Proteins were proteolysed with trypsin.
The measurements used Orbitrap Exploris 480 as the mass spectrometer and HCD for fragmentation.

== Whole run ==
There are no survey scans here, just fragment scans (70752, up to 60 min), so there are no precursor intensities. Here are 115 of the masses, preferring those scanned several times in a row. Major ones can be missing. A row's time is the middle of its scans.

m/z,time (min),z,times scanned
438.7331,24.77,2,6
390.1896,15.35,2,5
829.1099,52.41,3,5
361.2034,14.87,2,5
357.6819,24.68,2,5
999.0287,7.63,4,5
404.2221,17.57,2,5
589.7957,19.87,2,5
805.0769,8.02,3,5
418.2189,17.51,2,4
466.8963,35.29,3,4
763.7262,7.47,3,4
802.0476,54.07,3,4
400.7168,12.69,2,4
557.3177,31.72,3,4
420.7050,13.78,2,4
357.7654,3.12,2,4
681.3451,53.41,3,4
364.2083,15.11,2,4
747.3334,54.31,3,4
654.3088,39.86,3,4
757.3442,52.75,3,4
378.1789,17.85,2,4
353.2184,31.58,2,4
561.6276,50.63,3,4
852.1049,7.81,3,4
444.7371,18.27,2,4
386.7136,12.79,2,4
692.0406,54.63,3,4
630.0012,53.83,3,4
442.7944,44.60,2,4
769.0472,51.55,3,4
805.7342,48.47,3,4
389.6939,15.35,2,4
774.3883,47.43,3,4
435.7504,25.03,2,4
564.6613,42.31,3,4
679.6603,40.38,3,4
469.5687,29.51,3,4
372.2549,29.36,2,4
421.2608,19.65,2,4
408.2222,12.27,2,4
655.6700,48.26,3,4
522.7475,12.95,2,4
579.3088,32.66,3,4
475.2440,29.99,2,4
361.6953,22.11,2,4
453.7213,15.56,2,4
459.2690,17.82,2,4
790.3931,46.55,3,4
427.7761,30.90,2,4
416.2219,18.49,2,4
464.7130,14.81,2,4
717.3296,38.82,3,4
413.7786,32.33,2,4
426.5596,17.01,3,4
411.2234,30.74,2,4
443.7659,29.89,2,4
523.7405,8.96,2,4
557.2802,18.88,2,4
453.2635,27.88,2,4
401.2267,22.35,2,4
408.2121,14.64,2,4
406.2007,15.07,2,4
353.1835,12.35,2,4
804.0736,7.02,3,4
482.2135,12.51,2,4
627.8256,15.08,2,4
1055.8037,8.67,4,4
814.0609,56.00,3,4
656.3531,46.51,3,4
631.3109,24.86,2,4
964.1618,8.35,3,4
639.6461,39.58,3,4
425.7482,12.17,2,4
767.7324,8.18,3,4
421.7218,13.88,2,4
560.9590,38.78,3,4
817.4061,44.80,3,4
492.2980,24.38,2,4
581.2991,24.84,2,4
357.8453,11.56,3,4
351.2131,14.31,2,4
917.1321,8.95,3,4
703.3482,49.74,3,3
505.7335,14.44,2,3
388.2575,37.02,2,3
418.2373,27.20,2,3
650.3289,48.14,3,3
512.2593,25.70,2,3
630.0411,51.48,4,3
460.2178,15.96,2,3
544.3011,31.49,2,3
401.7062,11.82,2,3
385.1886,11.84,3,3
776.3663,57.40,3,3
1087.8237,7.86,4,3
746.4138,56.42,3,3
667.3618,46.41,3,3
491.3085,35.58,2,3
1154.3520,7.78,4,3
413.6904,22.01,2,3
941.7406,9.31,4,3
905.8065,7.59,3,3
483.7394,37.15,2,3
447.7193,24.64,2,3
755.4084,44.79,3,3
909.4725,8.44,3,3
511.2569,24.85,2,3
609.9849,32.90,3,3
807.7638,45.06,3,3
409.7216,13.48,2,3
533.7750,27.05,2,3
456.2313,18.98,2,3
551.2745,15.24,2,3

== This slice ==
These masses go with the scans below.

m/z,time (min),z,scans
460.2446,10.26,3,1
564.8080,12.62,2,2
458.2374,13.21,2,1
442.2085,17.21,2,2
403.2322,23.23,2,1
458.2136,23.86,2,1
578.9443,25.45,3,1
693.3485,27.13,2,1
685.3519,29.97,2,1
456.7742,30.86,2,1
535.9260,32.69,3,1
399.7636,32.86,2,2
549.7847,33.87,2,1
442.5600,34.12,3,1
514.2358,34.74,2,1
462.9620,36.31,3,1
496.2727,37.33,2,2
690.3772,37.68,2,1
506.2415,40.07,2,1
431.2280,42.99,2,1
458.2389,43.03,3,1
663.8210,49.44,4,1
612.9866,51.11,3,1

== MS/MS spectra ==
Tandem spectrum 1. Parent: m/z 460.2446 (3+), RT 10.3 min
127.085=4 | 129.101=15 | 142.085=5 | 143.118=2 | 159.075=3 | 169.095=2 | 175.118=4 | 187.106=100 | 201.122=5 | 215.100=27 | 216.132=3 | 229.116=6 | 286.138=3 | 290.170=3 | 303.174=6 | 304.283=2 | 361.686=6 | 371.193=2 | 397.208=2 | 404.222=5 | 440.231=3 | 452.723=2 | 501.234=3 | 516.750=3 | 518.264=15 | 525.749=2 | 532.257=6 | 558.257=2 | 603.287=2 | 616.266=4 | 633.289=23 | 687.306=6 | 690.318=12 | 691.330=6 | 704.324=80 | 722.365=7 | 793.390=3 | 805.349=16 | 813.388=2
Peak identities: no ion series assigned
Assignment: no confident match

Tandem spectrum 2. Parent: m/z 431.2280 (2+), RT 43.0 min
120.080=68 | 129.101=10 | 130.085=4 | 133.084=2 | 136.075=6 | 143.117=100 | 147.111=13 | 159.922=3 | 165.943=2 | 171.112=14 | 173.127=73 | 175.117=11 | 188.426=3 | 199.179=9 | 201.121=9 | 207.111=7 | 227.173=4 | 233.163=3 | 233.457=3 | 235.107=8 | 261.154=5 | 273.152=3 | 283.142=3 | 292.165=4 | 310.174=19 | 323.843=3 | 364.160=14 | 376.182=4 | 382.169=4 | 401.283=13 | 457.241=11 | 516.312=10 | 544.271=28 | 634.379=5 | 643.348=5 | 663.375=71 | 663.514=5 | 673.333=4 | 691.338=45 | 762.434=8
Peak identities: 147.111 (y1 +K); 310.174 (y2 +Y); 457.241 (y3 +F); 544.271 (y4 +S); 691.338 (y5 +F); 171.112 (b2 +GL); 129.101 (y1-H2O); 130.085 (y1-NH3); 292.165 (y2-H2O); 673.333 (y5-H2O); 143.117 (a2); 207.111 (int FS-CO); 235.107 (int FS); 120.080 (imm(F)); 136.075 (imm(Y))
Assignment: GLFSFYK (confidence 98%)

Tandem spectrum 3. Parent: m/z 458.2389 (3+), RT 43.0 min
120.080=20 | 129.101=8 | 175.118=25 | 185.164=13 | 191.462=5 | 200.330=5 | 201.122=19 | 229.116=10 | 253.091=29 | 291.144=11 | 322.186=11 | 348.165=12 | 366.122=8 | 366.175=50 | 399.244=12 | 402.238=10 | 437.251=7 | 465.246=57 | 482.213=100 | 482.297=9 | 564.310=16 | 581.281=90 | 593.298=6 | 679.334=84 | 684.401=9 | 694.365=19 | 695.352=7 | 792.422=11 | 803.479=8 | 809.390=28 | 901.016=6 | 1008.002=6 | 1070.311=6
Peak identities: 175.118 (y1 +R); 322.186 (y2 +F); 482.213 (y3 +C[Carbamidomethyl]); 581.281 (y4 +V); 291.144 (y4++); 694.365 (y5 +I); 809.390 (y6 +D); 253.091 (b2 +HD); 564.310 (b5 +VVL); 679.334 (b6 +D); 792.422 (b7 +I); 201.122 (int LD-CO); 229.116 (int LD); 120.080 (imm(F))
Assignment: HDVVLDIVC[Carbamidomethyl]FR (confidence 99%)

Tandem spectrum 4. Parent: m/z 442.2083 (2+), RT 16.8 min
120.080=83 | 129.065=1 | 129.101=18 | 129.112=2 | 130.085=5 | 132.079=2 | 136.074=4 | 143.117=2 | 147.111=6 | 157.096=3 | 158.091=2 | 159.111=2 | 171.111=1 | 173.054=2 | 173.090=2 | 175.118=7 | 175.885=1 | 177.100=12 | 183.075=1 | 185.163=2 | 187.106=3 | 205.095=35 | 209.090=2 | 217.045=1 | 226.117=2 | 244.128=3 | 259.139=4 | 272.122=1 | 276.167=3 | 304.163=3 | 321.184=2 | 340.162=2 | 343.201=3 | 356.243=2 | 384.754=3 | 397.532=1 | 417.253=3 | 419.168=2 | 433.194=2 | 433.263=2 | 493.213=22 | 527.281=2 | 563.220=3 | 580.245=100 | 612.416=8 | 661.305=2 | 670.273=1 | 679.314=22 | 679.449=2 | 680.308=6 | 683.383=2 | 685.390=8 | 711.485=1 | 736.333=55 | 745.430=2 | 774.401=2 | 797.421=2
Peak identities: 175.118 (y1 +R); 276.167 (y2 +T); 493.213 (y4 +GC[Carbamidomethyl]); 580.245 (y5 +S); 679.314 (y6 +V); 340.162 (y6++); 736.333 (y7 +G); 205.095 (b2 +FG); 304.163 (b3 +V); 158.091 (y1-NH3); 259.139 (y2-NH3); 419.168 (y3-NH3); 563.220 (y5-NH3); 661.305 (y6-H2O); 177.100 (a2); 433.194 (parent-H2O++); 129.101 (int GV-CO); 157.096 (int GV); 159.111 (int VS-CO); 187.106 (int VS); 226.117 (int GVS-H2O); 244.128 (int GVS); 120.080 (imm(F)); 129.112 (imm(R))
Assignment: FGVSGC[Carbamidomethyl]TR (confidence 99%)

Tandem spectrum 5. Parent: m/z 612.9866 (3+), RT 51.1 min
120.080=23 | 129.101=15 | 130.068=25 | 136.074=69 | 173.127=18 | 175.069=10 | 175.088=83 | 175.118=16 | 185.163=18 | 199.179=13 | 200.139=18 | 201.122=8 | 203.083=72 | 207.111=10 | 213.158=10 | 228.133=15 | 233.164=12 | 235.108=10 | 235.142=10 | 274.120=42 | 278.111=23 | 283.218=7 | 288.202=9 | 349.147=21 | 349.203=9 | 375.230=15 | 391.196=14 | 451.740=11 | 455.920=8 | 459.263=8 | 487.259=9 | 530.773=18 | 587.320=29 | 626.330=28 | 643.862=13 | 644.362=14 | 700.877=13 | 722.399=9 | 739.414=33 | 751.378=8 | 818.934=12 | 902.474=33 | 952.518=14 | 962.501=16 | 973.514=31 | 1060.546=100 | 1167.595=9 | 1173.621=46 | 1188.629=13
Peak identities: 175.118 (y1 +R); 288.202 (y2 +I); 375.230 (y3 +S); 626.330 (y5 +NH); 739.414 (y6 +I); 902.474 (y7 +Y); 451.740 (y7++); 973.514 (y8 +A); 487.259 (y8++); 1060.546 (y9 +S); 530.773 (y9++); 1173.621 (y10 +L); 587.320 (y10++); 643.862 (y11++ +L); 700.877 (y12++ +N); 203.083 (b2 +MA); 274.120 (b3 +A); 722.399 (y6-NH3); 175.088 (a2); 173.127 (int LS-CO); 200.139 (int NL-CO); 201.122 (int LS); 207.111 (int AY-CO); 228.133 (int NL); 235.108 (int AY); 278.111 (int YN); 349.147 (int AYN); 391.196 (int YNL); 136.074 (imm(Y)); 644.362 (y11++ M+1)
Assignment: MAAYNLLSAYINHSIR (confidence 99%)

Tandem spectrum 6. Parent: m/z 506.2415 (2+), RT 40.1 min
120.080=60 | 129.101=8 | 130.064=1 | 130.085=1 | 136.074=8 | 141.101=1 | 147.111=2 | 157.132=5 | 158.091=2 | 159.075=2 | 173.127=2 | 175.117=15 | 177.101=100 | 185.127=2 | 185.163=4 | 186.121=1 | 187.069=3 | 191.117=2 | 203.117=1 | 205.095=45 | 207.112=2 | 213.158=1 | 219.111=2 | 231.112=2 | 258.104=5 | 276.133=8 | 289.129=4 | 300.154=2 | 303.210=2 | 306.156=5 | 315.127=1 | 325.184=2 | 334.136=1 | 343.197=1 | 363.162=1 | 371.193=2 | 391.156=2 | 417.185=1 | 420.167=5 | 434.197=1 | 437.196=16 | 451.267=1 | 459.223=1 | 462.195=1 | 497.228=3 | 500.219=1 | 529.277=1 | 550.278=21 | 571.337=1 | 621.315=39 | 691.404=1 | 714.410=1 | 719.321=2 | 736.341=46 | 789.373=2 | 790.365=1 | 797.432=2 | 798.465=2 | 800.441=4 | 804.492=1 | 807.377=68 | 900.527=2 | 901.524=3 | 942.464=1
Peak identities: 175.117 (y1 +R); 306.156 (y2 +M); 437.196 (y3 +M); 550.278 (y4 +I); 621.315 (y5 +A); 736.341 (y6 +D); 807.377 (y7 +A); 205.095 (b2 +GF); 276.133 (b3 +A); 391.156 (b4 +D); 462.195 (b5 +A); 158.091 (y1-NH3); 289.129 (y2-NH3); 420.167 (y3-NH3); 719.321 (y6-NH3); 789.373 (y7-H2O); 177.101 (a2); 363.162 (a4); 434.197 (a5); 497.228 (parent-H2O++); 157.132 (int AI-CO); 159.075 (int AD-CO); 185.127 (int AI); 187.069 (int AD); 191.117 (int FA-CO); 219.111 (int FA); 258.104 (int ADA); 300.154 (int DAI); 334.136 (int FAD); 120.080 (imm(F))
Assignment: GFADAIMMR (confidence 99%)

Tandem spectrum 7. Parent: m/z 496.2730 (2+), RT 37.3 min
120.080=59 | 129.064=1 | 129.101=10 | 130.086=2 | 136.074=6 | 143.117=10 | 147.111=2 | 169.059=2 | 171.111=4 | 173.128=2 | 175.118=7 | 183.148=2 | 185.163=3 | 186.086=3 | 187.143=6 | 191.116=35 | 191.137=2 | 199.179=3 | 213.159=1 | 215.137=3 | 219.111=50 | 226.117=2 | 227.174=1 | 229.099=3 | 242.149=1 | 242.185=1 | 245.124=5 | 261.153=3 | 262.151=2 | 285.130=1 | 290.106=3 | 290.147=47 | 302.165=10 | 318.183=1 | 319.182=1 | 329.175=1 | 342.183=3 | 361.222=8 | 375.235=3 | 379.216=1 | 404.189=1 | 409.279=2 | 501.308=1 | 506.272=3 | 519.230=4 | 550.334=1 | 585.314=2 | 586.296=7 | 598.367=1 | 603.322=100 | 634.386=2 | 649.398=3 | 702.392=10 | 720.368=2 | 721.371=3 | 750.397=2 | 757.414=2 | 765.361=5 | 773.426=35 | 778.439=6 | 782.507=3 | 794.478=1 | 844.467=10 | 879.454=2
Peak identities: 175.118 (y1 +R); 262.151 (y2 +S); 375.235 (y3 +L); 506.272 (y4 +M); 603.322 (y5 +P); 302.165 (y5++); 702.392 (y6 +V); 773.426 (y7 +A); 844.467 (y8 +A); 219.111 (b2 +FA); 290.147 (b3 +A); 245.124 (y2-NH3); 585.314 (y5-H2O); 586.296 (y5-NH3); 191.116 (a2); 143.117 (int AV-CO); 171.111 (int AV); 229.099 (int PM); 242.149 (int AAV); 342.183 (int PML); 120.080 (imm(F))
Assignment: FAAVPMLSR (confidence 99%)

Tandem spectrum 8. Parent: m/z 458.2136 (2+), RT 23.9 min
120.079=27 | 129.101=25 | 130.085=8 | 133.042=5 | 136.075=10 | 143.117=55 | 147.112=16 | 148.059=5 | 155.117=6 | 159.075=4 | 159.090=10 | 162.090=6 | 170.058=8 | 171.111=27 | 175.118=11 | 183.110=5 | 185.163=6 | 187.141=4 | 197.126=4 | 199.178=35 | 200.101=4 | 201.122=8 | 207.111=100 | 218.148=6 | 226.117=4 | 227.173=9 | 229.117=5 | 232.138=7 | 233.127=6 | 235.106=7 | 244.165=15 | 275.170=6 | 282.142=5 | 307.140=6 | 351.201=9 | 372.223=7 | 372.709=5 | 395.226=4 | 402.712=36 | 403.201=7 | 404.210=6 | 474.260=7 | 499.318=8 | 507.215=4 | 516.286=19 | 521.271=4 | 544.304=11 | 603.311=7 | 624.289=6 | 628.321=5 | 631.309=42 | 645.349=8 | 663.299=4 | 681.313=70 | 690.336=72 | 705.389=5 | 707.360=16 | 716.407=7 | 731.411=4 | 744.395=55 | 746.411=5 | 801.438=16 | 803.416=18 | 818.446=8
Peak identities: 147.112 (y1 +K); 351.201 (y3 +GF); 624.289 (y6 +GTD); 681.313 (y7 +G); 235.106 (b2 +SF); 129.101 (y1-H2O); 130.085 (y1-NH3); 663.299 (y7-H2O); 207.111 (a2); 120.079 (imm(F))
Assignment: SFGGTDGFK (confidence 95%)
Looks chimeric with: LGVQIEGAK [z=2] - 171.111 (b2); 218.148 (y2); 275.170 (y3); 404.210 (y4); 645.349 (y6); 801.438 (y8)

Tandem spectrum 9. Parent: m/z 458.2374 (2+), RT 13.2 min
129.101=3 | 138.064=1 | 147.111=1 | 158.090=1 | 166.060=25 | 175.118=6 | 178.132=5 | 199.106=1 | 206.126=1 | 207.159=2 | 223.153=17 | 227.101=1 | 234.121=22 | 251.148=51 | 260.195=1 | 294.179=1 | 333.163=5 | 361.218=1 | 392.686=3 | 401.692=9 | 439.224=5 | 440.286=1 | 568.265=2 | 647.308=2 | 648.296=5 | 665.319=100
Peak identities: 175.118 (y1 +R); 439.224 (y3 +TY); 568.265 (y4 +E); 665.319 (y5 +P); 333.163 (y5++); 401.692 (y6++ +H); 251.148 (b2 +LH); 158.090 (y1-NH3); 647.308 (y5-H2O); 648.296 (y5-NH3); 392.686 (y6-H2O++); 223.153 (a2); 199.106 (int PE-CO); 227.101 (int PE)
Assignment: LHPETYR (confidence 98%)

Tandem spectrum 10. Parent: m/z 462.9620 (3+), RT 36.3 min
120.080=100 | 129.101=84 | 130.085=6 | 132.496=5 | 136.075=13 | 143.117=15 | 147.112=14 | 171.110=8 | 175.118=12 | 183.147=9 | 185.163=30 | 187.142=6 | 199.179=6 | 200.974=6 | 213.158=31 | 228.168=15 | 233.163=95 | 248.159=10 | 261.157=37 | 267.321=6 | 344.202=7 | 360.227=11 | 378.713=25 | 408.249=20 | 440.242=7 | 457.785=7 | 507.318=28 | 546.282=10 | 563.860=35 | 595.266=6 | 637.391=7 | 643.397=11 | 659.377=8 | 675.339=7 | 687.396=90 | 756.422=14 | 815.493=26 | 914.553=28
Peak identities: 147.112 (y1 +K); 248.159 (y2 +T); 687.396 (y7); 344.202 (y7++); 815.493 (y8 +K); 408.249 (y8++); 914.553 (y9 +V); 457.785 (y9++); 507.318 (y10++ +V); 563.860 (y11++ +I); 637.391 (y12++ +F); 261.157 (b2 +LF); 129.101 (y1-H2O); 130.085 (y1-NH3); 233.163 (a2); 185.163 (int IV-CO); 213.158 (int IV); 228.168 (int VK); 360.227 (int FIV); 120.080 (imm(F))
Assignment: LFIVVKPGATLTK (confidence 99%)

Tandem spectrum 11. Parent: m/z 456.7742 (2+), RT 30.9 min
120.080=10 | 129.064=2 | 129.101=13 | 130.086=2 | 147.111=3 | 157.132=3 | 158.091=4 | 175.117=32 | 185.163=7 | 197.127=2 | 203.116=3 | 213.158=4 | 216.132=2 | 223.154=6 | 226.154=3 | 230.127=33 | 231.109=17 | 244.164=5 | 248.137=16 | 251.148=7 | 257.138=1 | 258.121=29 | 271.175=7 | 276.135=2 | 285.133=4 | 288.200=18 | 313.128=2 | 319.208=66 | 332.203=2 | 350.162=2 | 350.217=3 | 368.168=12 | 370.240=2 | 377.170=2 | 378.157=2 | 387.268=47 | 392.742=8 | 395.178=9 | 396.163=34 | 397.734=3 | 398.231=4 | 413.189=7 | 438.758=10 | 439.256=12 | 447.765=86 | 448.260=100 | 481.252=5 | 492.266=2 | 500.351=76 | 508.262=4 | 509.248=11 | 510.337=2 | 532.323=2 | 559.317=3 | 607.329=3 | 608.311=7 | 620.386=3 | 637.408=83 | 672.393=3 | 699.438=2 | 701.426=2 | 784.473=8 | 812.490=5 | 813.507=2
Peak identities: 175.117 (y1 +R); 288.200 (y2 +L); 387.268 (y3 +V); 500.351 (y4 +L); 637.408 (y5 +H); 319.208 (y5++); 784.473 (y6 +F); 392.742 (y6++); 276.135 (b2 +QF); 413.189 (b3 +H); 158.091 (y1-NH3); 271.175 (y2-NH3); 370.240 (y3-NH3); 620.386 (y5-NH3); 258.121 (b2-H2O); 395.178 (b3-H2O); 396.163 (b3-NH3); 508.262 (b4-H2O); 509.248 (b4-NH3); 607.329 (b5-H2O); 608.311 (b5-NH3); 248.137 (a2); 447.765 (parent-H2O++); 448.260 (parent-NH3++); 185.163 (int LV-CO); 213.158 (int LV); 223.154 (int HL-CO); 251.148 (int HL); 257.138 (int FH-CO); 285.133 (int FH); 350.217 (int HLV); 120.080 (imm(F))
Assignment: QFHLVLR (confidence 99%)

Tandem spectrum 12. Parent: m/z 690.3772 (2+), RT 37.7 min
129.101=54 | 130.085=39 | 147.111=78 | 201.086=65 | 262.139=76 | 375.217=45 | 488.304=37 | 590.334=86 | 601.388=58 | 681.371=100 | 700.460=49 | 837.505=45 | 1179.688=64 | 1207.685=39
Peak identities: 147.111 (y1 +K); 262.139 (y2 +D); 375.217 (y3 +L); 488.304 (y4 +L); 601.388 (y5 +L); 700.460 (y6 +V); 837.505 (y7 +H); 590.334 (y11++); 201.086 (b2 +EA); 129.101 (y1-H2O); 130.085 (y1-NH3); 681.371 (parent-H2O++)
Assignment: EAAGDVHVLLLDK (confidence 99%)

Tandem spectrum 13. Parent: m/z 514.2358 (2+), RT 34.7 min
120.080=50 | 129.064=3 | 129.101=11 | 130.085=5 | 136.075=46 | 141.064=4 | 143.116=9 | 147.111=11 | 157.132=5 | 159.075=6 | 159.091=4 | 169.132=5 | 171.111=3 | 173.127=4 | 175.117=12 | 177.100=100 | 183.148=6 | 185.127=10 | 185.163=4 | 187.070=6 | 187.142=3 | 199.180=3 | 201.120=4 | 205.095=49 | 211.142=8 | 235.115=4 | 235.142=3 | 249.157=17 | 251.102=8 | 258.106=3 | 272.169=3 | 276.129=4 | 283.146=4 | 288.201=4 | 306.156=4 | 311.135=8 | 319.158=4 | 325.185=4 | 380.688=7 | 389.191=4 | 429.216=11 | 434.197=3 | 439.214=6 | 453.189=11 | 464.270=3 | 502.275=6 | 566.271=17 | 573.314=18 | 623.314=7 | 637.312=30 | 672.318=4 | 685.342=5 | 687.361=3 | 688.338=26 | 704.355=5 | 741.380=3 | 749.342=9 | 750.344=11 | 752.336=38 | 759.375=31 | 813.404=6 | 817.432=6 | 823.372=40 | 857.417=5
Against scan 6, the neutral mass is about 15.99 Da heavier. The peaks in common include scan 6's b2, b3, y1 and y2. Moved by the same mass: scan 6's y3 to 453.189, y4 to 566.271, y5 to 637.312, y6 to 752.336, y7 to 823.372.
Peak identities: 175.117 (y1 +R); 306.156 (y2 +M); 453.189 (y3 +M[Oxidation]); 566.271 (y4 +I); 637.312 (y5 +A); 319.158 (y5++); 752.336 (y6 +D); 823.372 (y7 +A); 205.095 (b2 +GF); 276.129 (b3 +A); 389.191 (y3-CH4SO); 502.275 (y4-CH4SO); 573.314 (y5-CH4SO); 688.338 (y6-CH4SO); 759.375 (y7-CH4SO); 177.100 (a2); 157.132 (int AI-CO); 159.075 (int AD-CO); 185.127 (int AI); 187.070 (int AD); 258.106 (int ADA); 120.080 (imm(F))
Assignment: GFADAIM[Oxidation]MR (confidence 85%); or anything else (confidence 15%)

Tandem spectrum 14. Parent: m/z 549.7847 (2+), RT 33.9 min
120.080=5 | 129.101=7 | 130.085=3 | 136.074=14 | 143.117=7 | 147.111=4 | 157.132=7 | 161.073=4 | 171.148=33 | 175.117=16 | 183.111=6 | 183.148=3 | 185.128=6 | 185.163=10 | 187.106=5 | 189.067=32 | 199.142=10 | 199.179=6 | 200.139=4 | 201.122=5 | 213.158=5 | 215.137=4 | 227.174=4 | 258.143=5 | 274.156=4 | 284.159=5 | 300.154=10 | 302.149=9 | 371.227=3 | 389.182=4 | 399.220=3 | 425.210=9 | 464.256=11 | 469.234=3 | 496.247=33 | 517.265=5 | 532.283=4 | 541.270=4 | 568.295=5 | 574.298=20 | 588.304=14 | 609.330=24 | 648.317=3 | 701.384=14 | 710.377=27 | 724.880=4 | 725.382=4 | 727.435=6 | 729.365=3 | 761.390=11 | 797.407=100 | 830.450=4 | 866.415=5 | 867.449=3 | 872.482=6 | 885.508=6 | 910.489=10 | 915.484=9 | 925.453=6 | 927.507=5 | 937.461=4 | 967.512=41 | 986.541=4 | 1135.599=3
Peak identities: 175.117 (y1 +R); 425.210 (y3 +SY); 496.247 (y4 +A); 609.330 (y5 +I); 710.377 (y6 +T); 797.407 (y7 +S); 910.489 (y8 +I); 967.512 (y9 +G); 189.067 (b2 +MG); 302.149 (b3 +I); 389.182 (b4 +S); 161.073 (a2); 274.156 (a3); 541.270 (parent-NH3++); 157.132 (int IA-CO); 183.111 (int IS-H2O); 185.128 (int IA); 201.122 (int IS); 215.137 (int TI); 258.143 (int GIS); 136.074 (imm(Y))
Assignment: MGISTIASYR (confidence 99%)

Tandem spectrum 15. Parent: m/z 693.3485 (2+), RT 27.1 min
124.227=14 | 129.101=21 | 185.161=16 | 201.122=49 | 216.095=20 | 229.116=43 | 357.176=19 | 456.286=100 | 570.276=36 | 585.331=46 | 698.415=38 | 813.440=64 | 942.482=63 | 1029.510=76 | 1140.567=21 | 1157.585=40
Peak identities: 456.286 (y4); 585.331 (y5 +E); 698.415 (y6 +L); 813.440 (y7 +D); 942.482 (y8 +E); 1029.510 (y9 +S); 1157.585 (y10 +Q); 229.116 (b2 +VE); 357.176 (b3 +Q); 570.276 (y10-H2O++); 201.122 (a2); 216.095 (int QS)
Assignment: VEQSEDLEPALR (confidence 99%)

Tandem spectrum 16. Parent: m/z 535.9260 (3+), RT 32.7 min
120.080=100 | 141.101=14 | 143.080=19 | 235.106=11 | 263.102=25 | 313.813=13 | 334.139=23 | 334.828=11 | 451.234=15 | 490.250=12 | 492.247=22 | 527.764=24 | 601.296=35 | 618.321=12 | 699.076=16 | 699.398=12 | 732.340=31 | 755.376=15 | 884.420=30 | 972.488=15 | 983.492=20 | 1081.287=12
Peak identities: 618.321 (y5); 755.376 (y6 +H); 884.420 (y7 +E); 983.492 (y8 +V); 492.247 (y8++); 527.764 (y9++ +A); 601.296 (y10++ +F); 732.340 (y12++ +FD); 143.080 (b2 +AA); 235.106 (int FD-CO); 263.102 (int FD); 334.139 (int AFD); 120.080 (imm(F))
Assignment: AAFDFAVEHQSLDR (confidence 99%)

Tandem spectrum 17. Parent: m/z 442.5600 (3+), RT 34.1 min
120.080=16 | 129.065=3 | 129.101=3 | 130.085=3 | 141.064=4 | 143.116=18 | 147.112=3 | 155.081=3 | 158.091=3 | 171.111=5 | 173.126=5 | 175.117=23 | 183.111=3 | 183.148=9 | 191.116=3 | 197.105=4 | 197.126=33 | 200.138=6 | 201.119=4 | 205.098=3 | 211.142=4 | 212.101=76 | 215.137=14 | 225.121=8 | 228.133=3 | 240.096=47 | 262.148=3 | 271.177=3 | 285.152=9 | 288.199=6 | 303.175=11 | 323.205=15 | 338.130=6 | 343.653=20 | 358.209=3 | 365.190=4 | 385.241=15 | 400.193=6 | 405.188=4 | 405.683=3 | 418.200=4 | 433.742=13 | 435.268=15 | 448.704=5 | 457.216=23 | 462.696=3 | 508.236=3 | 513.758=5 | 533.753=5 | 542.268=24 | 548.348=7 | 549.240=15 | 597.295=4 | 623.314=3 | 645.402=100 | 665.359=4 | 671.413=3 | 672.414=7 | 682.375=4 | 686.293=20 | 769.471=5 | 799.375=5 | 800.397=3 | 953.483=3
Peak identities: 175.117 (y1 +R); 303.175 (y3 +GA); 418.200 (y4 +D); 549.240 (y5 +M); 686.293 (y6 +H); 343.653 (y6++); 799.375 (y7 +L); 400.193 (y7++); 457.216 (y8++ +N); 513.758 (y9++ +L); 542.268 (y10++ +G); 158.091 (y1-NH3); 448.704 (y8-NH3++); 533.753 (y10-NH3++); 225.121 (b2-H2O); 215.137 (a2); 285.152 (int GLN); 365.190 (int NLH)
Assignment: ELGLNLHMDGAR (confidence 99%)

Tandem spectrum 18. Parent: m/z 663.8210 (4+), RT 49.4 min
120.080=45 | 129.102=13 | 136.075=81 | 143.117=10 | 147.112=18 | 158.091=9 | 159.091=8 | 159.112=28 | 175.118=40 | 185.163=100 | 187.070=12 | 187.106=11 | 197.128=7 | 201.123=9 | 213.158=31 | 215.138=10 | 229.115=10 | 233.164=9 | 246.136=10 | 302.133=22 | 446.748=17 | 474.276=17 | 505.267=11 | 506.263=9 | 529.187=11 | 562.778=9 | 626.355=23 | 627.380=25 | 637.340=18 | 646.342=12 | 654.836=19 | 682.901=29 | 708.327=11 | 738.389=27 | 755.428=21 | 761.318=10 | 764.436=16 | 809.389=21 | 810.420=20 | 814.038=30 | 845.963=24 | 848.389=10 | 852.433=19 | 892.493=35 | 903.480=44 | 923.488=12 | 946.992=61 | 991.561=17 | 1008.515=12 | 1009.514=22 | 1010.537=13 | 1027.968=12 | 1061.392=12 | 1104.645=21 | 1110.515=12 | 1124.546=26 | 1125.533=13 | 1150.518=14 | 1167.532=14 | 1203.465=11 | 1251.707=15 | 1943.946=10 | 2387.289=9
Peak identities: 175.118 (y1 +R); 646.342 (y5); 1009.514 (y8 +SLY); 505.267 (y8++); 1124.546 (y9 +D); 562.778 (y9++); 654.836 (y11++ +AI); 1027.968 (y17++); 814.038 (y21+++); 213.158 (b2 +LV); 1125.533 (b20++); 158.091 (y1-NH3); 185.163 (a2); 136.075 (imm(Y))
Assignment: LVANAEHEDMYAAIDSLYDKLDR (confidence 90%)

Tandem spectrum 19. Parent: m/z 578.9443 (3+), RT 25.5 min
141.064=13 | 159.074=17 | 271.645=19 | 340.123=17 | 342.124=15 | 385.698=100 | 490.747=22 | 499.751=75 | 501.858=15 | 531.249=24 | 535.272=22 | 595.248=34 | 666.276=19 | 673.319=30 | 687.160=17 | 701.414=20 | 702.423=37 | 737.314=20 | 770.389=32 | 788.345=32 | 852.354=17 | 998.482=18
Peak identities: 595.248 (y5); 666.276 (y6 +A); 737.314 (y7 +A); 852.354 (y8 +D); 271.645 (b4++); 770.389 (b6 +LD); 385.698 (b6++); 998.482 (b8 +ID); 499.751 (b8++); 535.272 (b9++ +A); 531.249 (y5-CH4SO); 673.319 (y7-CH4SO); 788.345 (y8-CH4SO); 490.747 (b8-H2O++); 141.064 (int AS-H2O); 159.074 (int AS)
Assignment: RFHTLDIDAASEM[Oxidation]RG (confidence 90%)

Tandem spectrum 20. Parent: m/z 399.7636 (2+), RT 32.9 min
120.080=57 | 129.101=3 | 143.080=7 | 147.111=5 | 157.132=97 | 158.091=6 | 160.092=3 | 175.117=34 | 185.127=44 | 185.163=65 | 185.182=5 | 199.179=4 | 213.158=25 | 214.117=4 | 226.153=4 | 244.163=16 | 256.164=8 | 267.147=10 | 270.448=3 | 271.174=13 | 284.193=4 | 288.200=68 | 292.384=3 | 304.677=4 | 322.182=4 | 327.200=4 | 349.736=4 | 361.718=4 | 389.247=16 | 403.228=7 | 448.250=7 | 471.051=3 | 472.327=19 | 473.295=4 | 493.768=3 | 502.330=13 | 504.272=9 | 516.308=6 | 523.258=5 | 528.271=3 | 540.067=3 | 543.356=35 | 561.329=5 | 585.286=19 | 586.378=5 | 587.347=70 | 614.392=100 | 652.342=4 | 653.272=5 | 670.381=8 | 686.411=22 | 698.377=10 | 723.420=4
Peak identities: 175.117 (y1 +R); 288.200 (y2 +L); 543.356 (y5 +AAL); 614.392 (y6 +A); 185.127 (b2 +AL); 256.164 (b3 +A); 327.200 (b4 +A); 158.091 (y1-NH3); 271.174 (y2-NH3); 157.132 (a2); 143.080 (int AA); 214.117 (int AAA)
Assignment: ALAAALLR (confidence 90%)

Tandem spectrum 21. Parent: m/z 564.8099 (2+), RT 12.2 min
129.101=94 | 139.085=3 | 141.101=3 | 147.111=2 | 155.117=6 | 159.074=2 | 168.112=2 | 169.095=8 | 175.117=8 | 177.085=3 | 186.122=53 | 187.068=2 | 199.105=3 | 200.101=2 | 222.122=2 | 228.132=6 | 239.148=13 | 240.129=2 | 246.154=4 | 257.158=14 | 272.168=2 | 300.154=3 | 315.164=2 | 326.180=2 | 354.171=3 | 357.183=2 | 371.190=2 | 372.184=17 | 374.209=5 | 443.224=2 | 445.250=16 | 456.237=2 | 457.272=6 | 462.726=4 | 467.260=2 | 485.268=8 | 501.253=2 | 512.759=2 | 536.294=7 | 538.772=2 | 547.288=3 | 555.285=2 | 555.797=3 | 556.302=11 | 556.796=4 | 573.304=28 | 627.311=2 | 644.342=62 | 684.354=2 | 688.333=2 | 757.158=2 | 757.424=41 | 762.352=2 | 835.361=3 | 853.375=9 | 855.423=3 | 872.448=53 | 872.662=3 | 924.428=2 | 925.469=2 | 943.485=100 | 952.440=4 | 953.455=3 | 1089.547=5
Peak identities: 175.117 (y1 +R); 246.154 (y2 +A); 374.209 (y3 +Q); 445.250 (y4 +A); 573.304 (y5 +Q); 644.342 (y6 +A); 757.424 (y7 +L); 872.448 (y8 +D); 943.485 (y9 +A); 536.294 (y10++ +K); 186.122 (b2 +GK); 257.158 (b3 +A); 372.184 (b4 +D); 485.268 (b5 +L); 556.302 (b6 +A); 684.354 (b7 +Q); 357.183 (y3-NH3); 627.311 (y6-NH3); 855.423 (y8-NH3); 925.469 (y9-H2O); 168.112 (b2-H2O); 169.095 (b2-NH3); 239.148 (b3-H2O); 240.129 (b3-NH3); 354.171 (b4-H2O); 467.260 (b5-H2O); 457.272 (a5); 555.797 (parent-H2O++); 159.074 (int AD-CO); 187.068 (int AD); 200.101 (int AQ); 300.154 (int ADL); 315.164 (int KAD); 371.190 (int ADLA)
Assignment: GKADLAQAQAR (confidence 99%)

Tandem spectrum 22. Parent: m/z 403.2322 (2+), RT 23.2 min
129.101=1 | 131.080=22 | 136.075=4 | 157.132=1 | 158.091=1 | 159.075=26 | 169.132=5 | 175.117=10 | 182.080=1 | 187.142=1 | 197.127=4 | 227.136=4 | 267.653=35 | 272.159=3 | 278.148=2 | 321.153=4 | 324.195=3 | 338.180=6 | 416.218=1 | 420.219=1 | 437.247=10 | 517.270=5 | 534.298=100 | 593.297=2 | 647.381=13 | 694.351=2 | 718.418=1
Peak identities: 175.117 (y1 +R); 338.180 (y2 +Y); 437.247 (y3 +V); 534.298 (y4 +P); 267.653 (y4++); 647.381 (y5 +L); 324.195 (y5++); 718.418 (y6 +A); 159.075 (b2 +SA); 272.159 (b3 +L); 158.091 (y1-NH3); 321.153 (y2-NH3); 420.219 (y3-NH3); 517.270 (y4-NH3); 131.080 (a2); 169.132 (int PV-CO); 197.127 (int PV); 136.075 (imm(Y))
Assignment: SALPVYR (confidence 99%)

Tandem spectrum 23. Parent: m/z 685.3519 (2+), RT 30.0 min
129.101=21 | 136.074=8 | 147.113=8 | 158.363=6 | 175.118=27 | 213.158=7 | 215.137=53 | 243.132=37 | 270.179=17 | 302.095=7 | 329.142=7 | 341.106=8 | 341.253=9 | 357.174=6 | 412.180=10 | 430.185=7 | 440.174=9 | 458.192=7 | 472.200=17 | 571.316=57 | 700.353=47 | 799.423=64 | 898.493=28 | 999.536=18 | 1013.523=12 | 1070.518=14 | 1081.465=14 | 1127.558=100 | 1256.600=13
Peak identities: 175.118 (y1 +R); 571.316 (y5); 700.353 (y6 +E); 799.423 (y7 +V); 898.493 (y8 +V); 1013.523 (y9 +D); 1127.558 (y11 +GG); 1256.600 (y12 +E); 243.132 (b2 +IE); 357.174 (b4 +GG); 472.200 (b5 +D); 215.137 (a2); 329.142 (int GGDV)
Assignment: IEGGDVVEPLGER (confidence 99%)

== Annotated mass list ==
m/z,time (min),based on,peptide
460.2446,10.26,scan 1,unknown
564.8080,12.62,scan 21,GKADLAQAQAR
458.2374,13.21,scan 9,LHPETYR
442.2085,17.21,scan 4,FGVSGC[Carbamidomethyl]TR
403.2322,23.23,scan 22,SALPVYR
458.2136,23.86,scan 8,SFGGTDGFK
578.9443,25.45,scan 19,RFHTLDIDAASEM[Oxidation]RG
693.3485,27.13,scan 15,VEQSEDLEPALR
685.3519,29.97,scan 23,IEGGDVVEPLGER
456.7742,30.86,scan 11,QFHLVLR
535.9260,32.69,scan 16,AAFDFAVEHQSLDR
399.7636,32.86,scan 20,ALAAALLR
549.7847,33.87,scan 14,MGISTIASYR
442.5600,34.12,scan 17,ELGLNLHMDGAR
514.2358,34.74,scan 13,GFADAIM[Oxidation]MR
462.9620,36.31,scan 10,LFIVVKPGATLTK
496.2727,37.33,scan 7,FAAVPMLSR
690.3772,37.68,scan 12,EAAGDVHVLLLDK
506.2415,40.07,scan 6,GFADAIMMR
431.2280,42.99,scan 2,GLFSFYK
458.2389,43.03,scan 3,HDVVLDIVC[Carbamidomethyl]FR
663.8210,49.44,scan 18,LVANAEHEDMYAAIDSLYDKLDR
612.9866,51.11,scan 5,MAAYNLLSAYINHSIR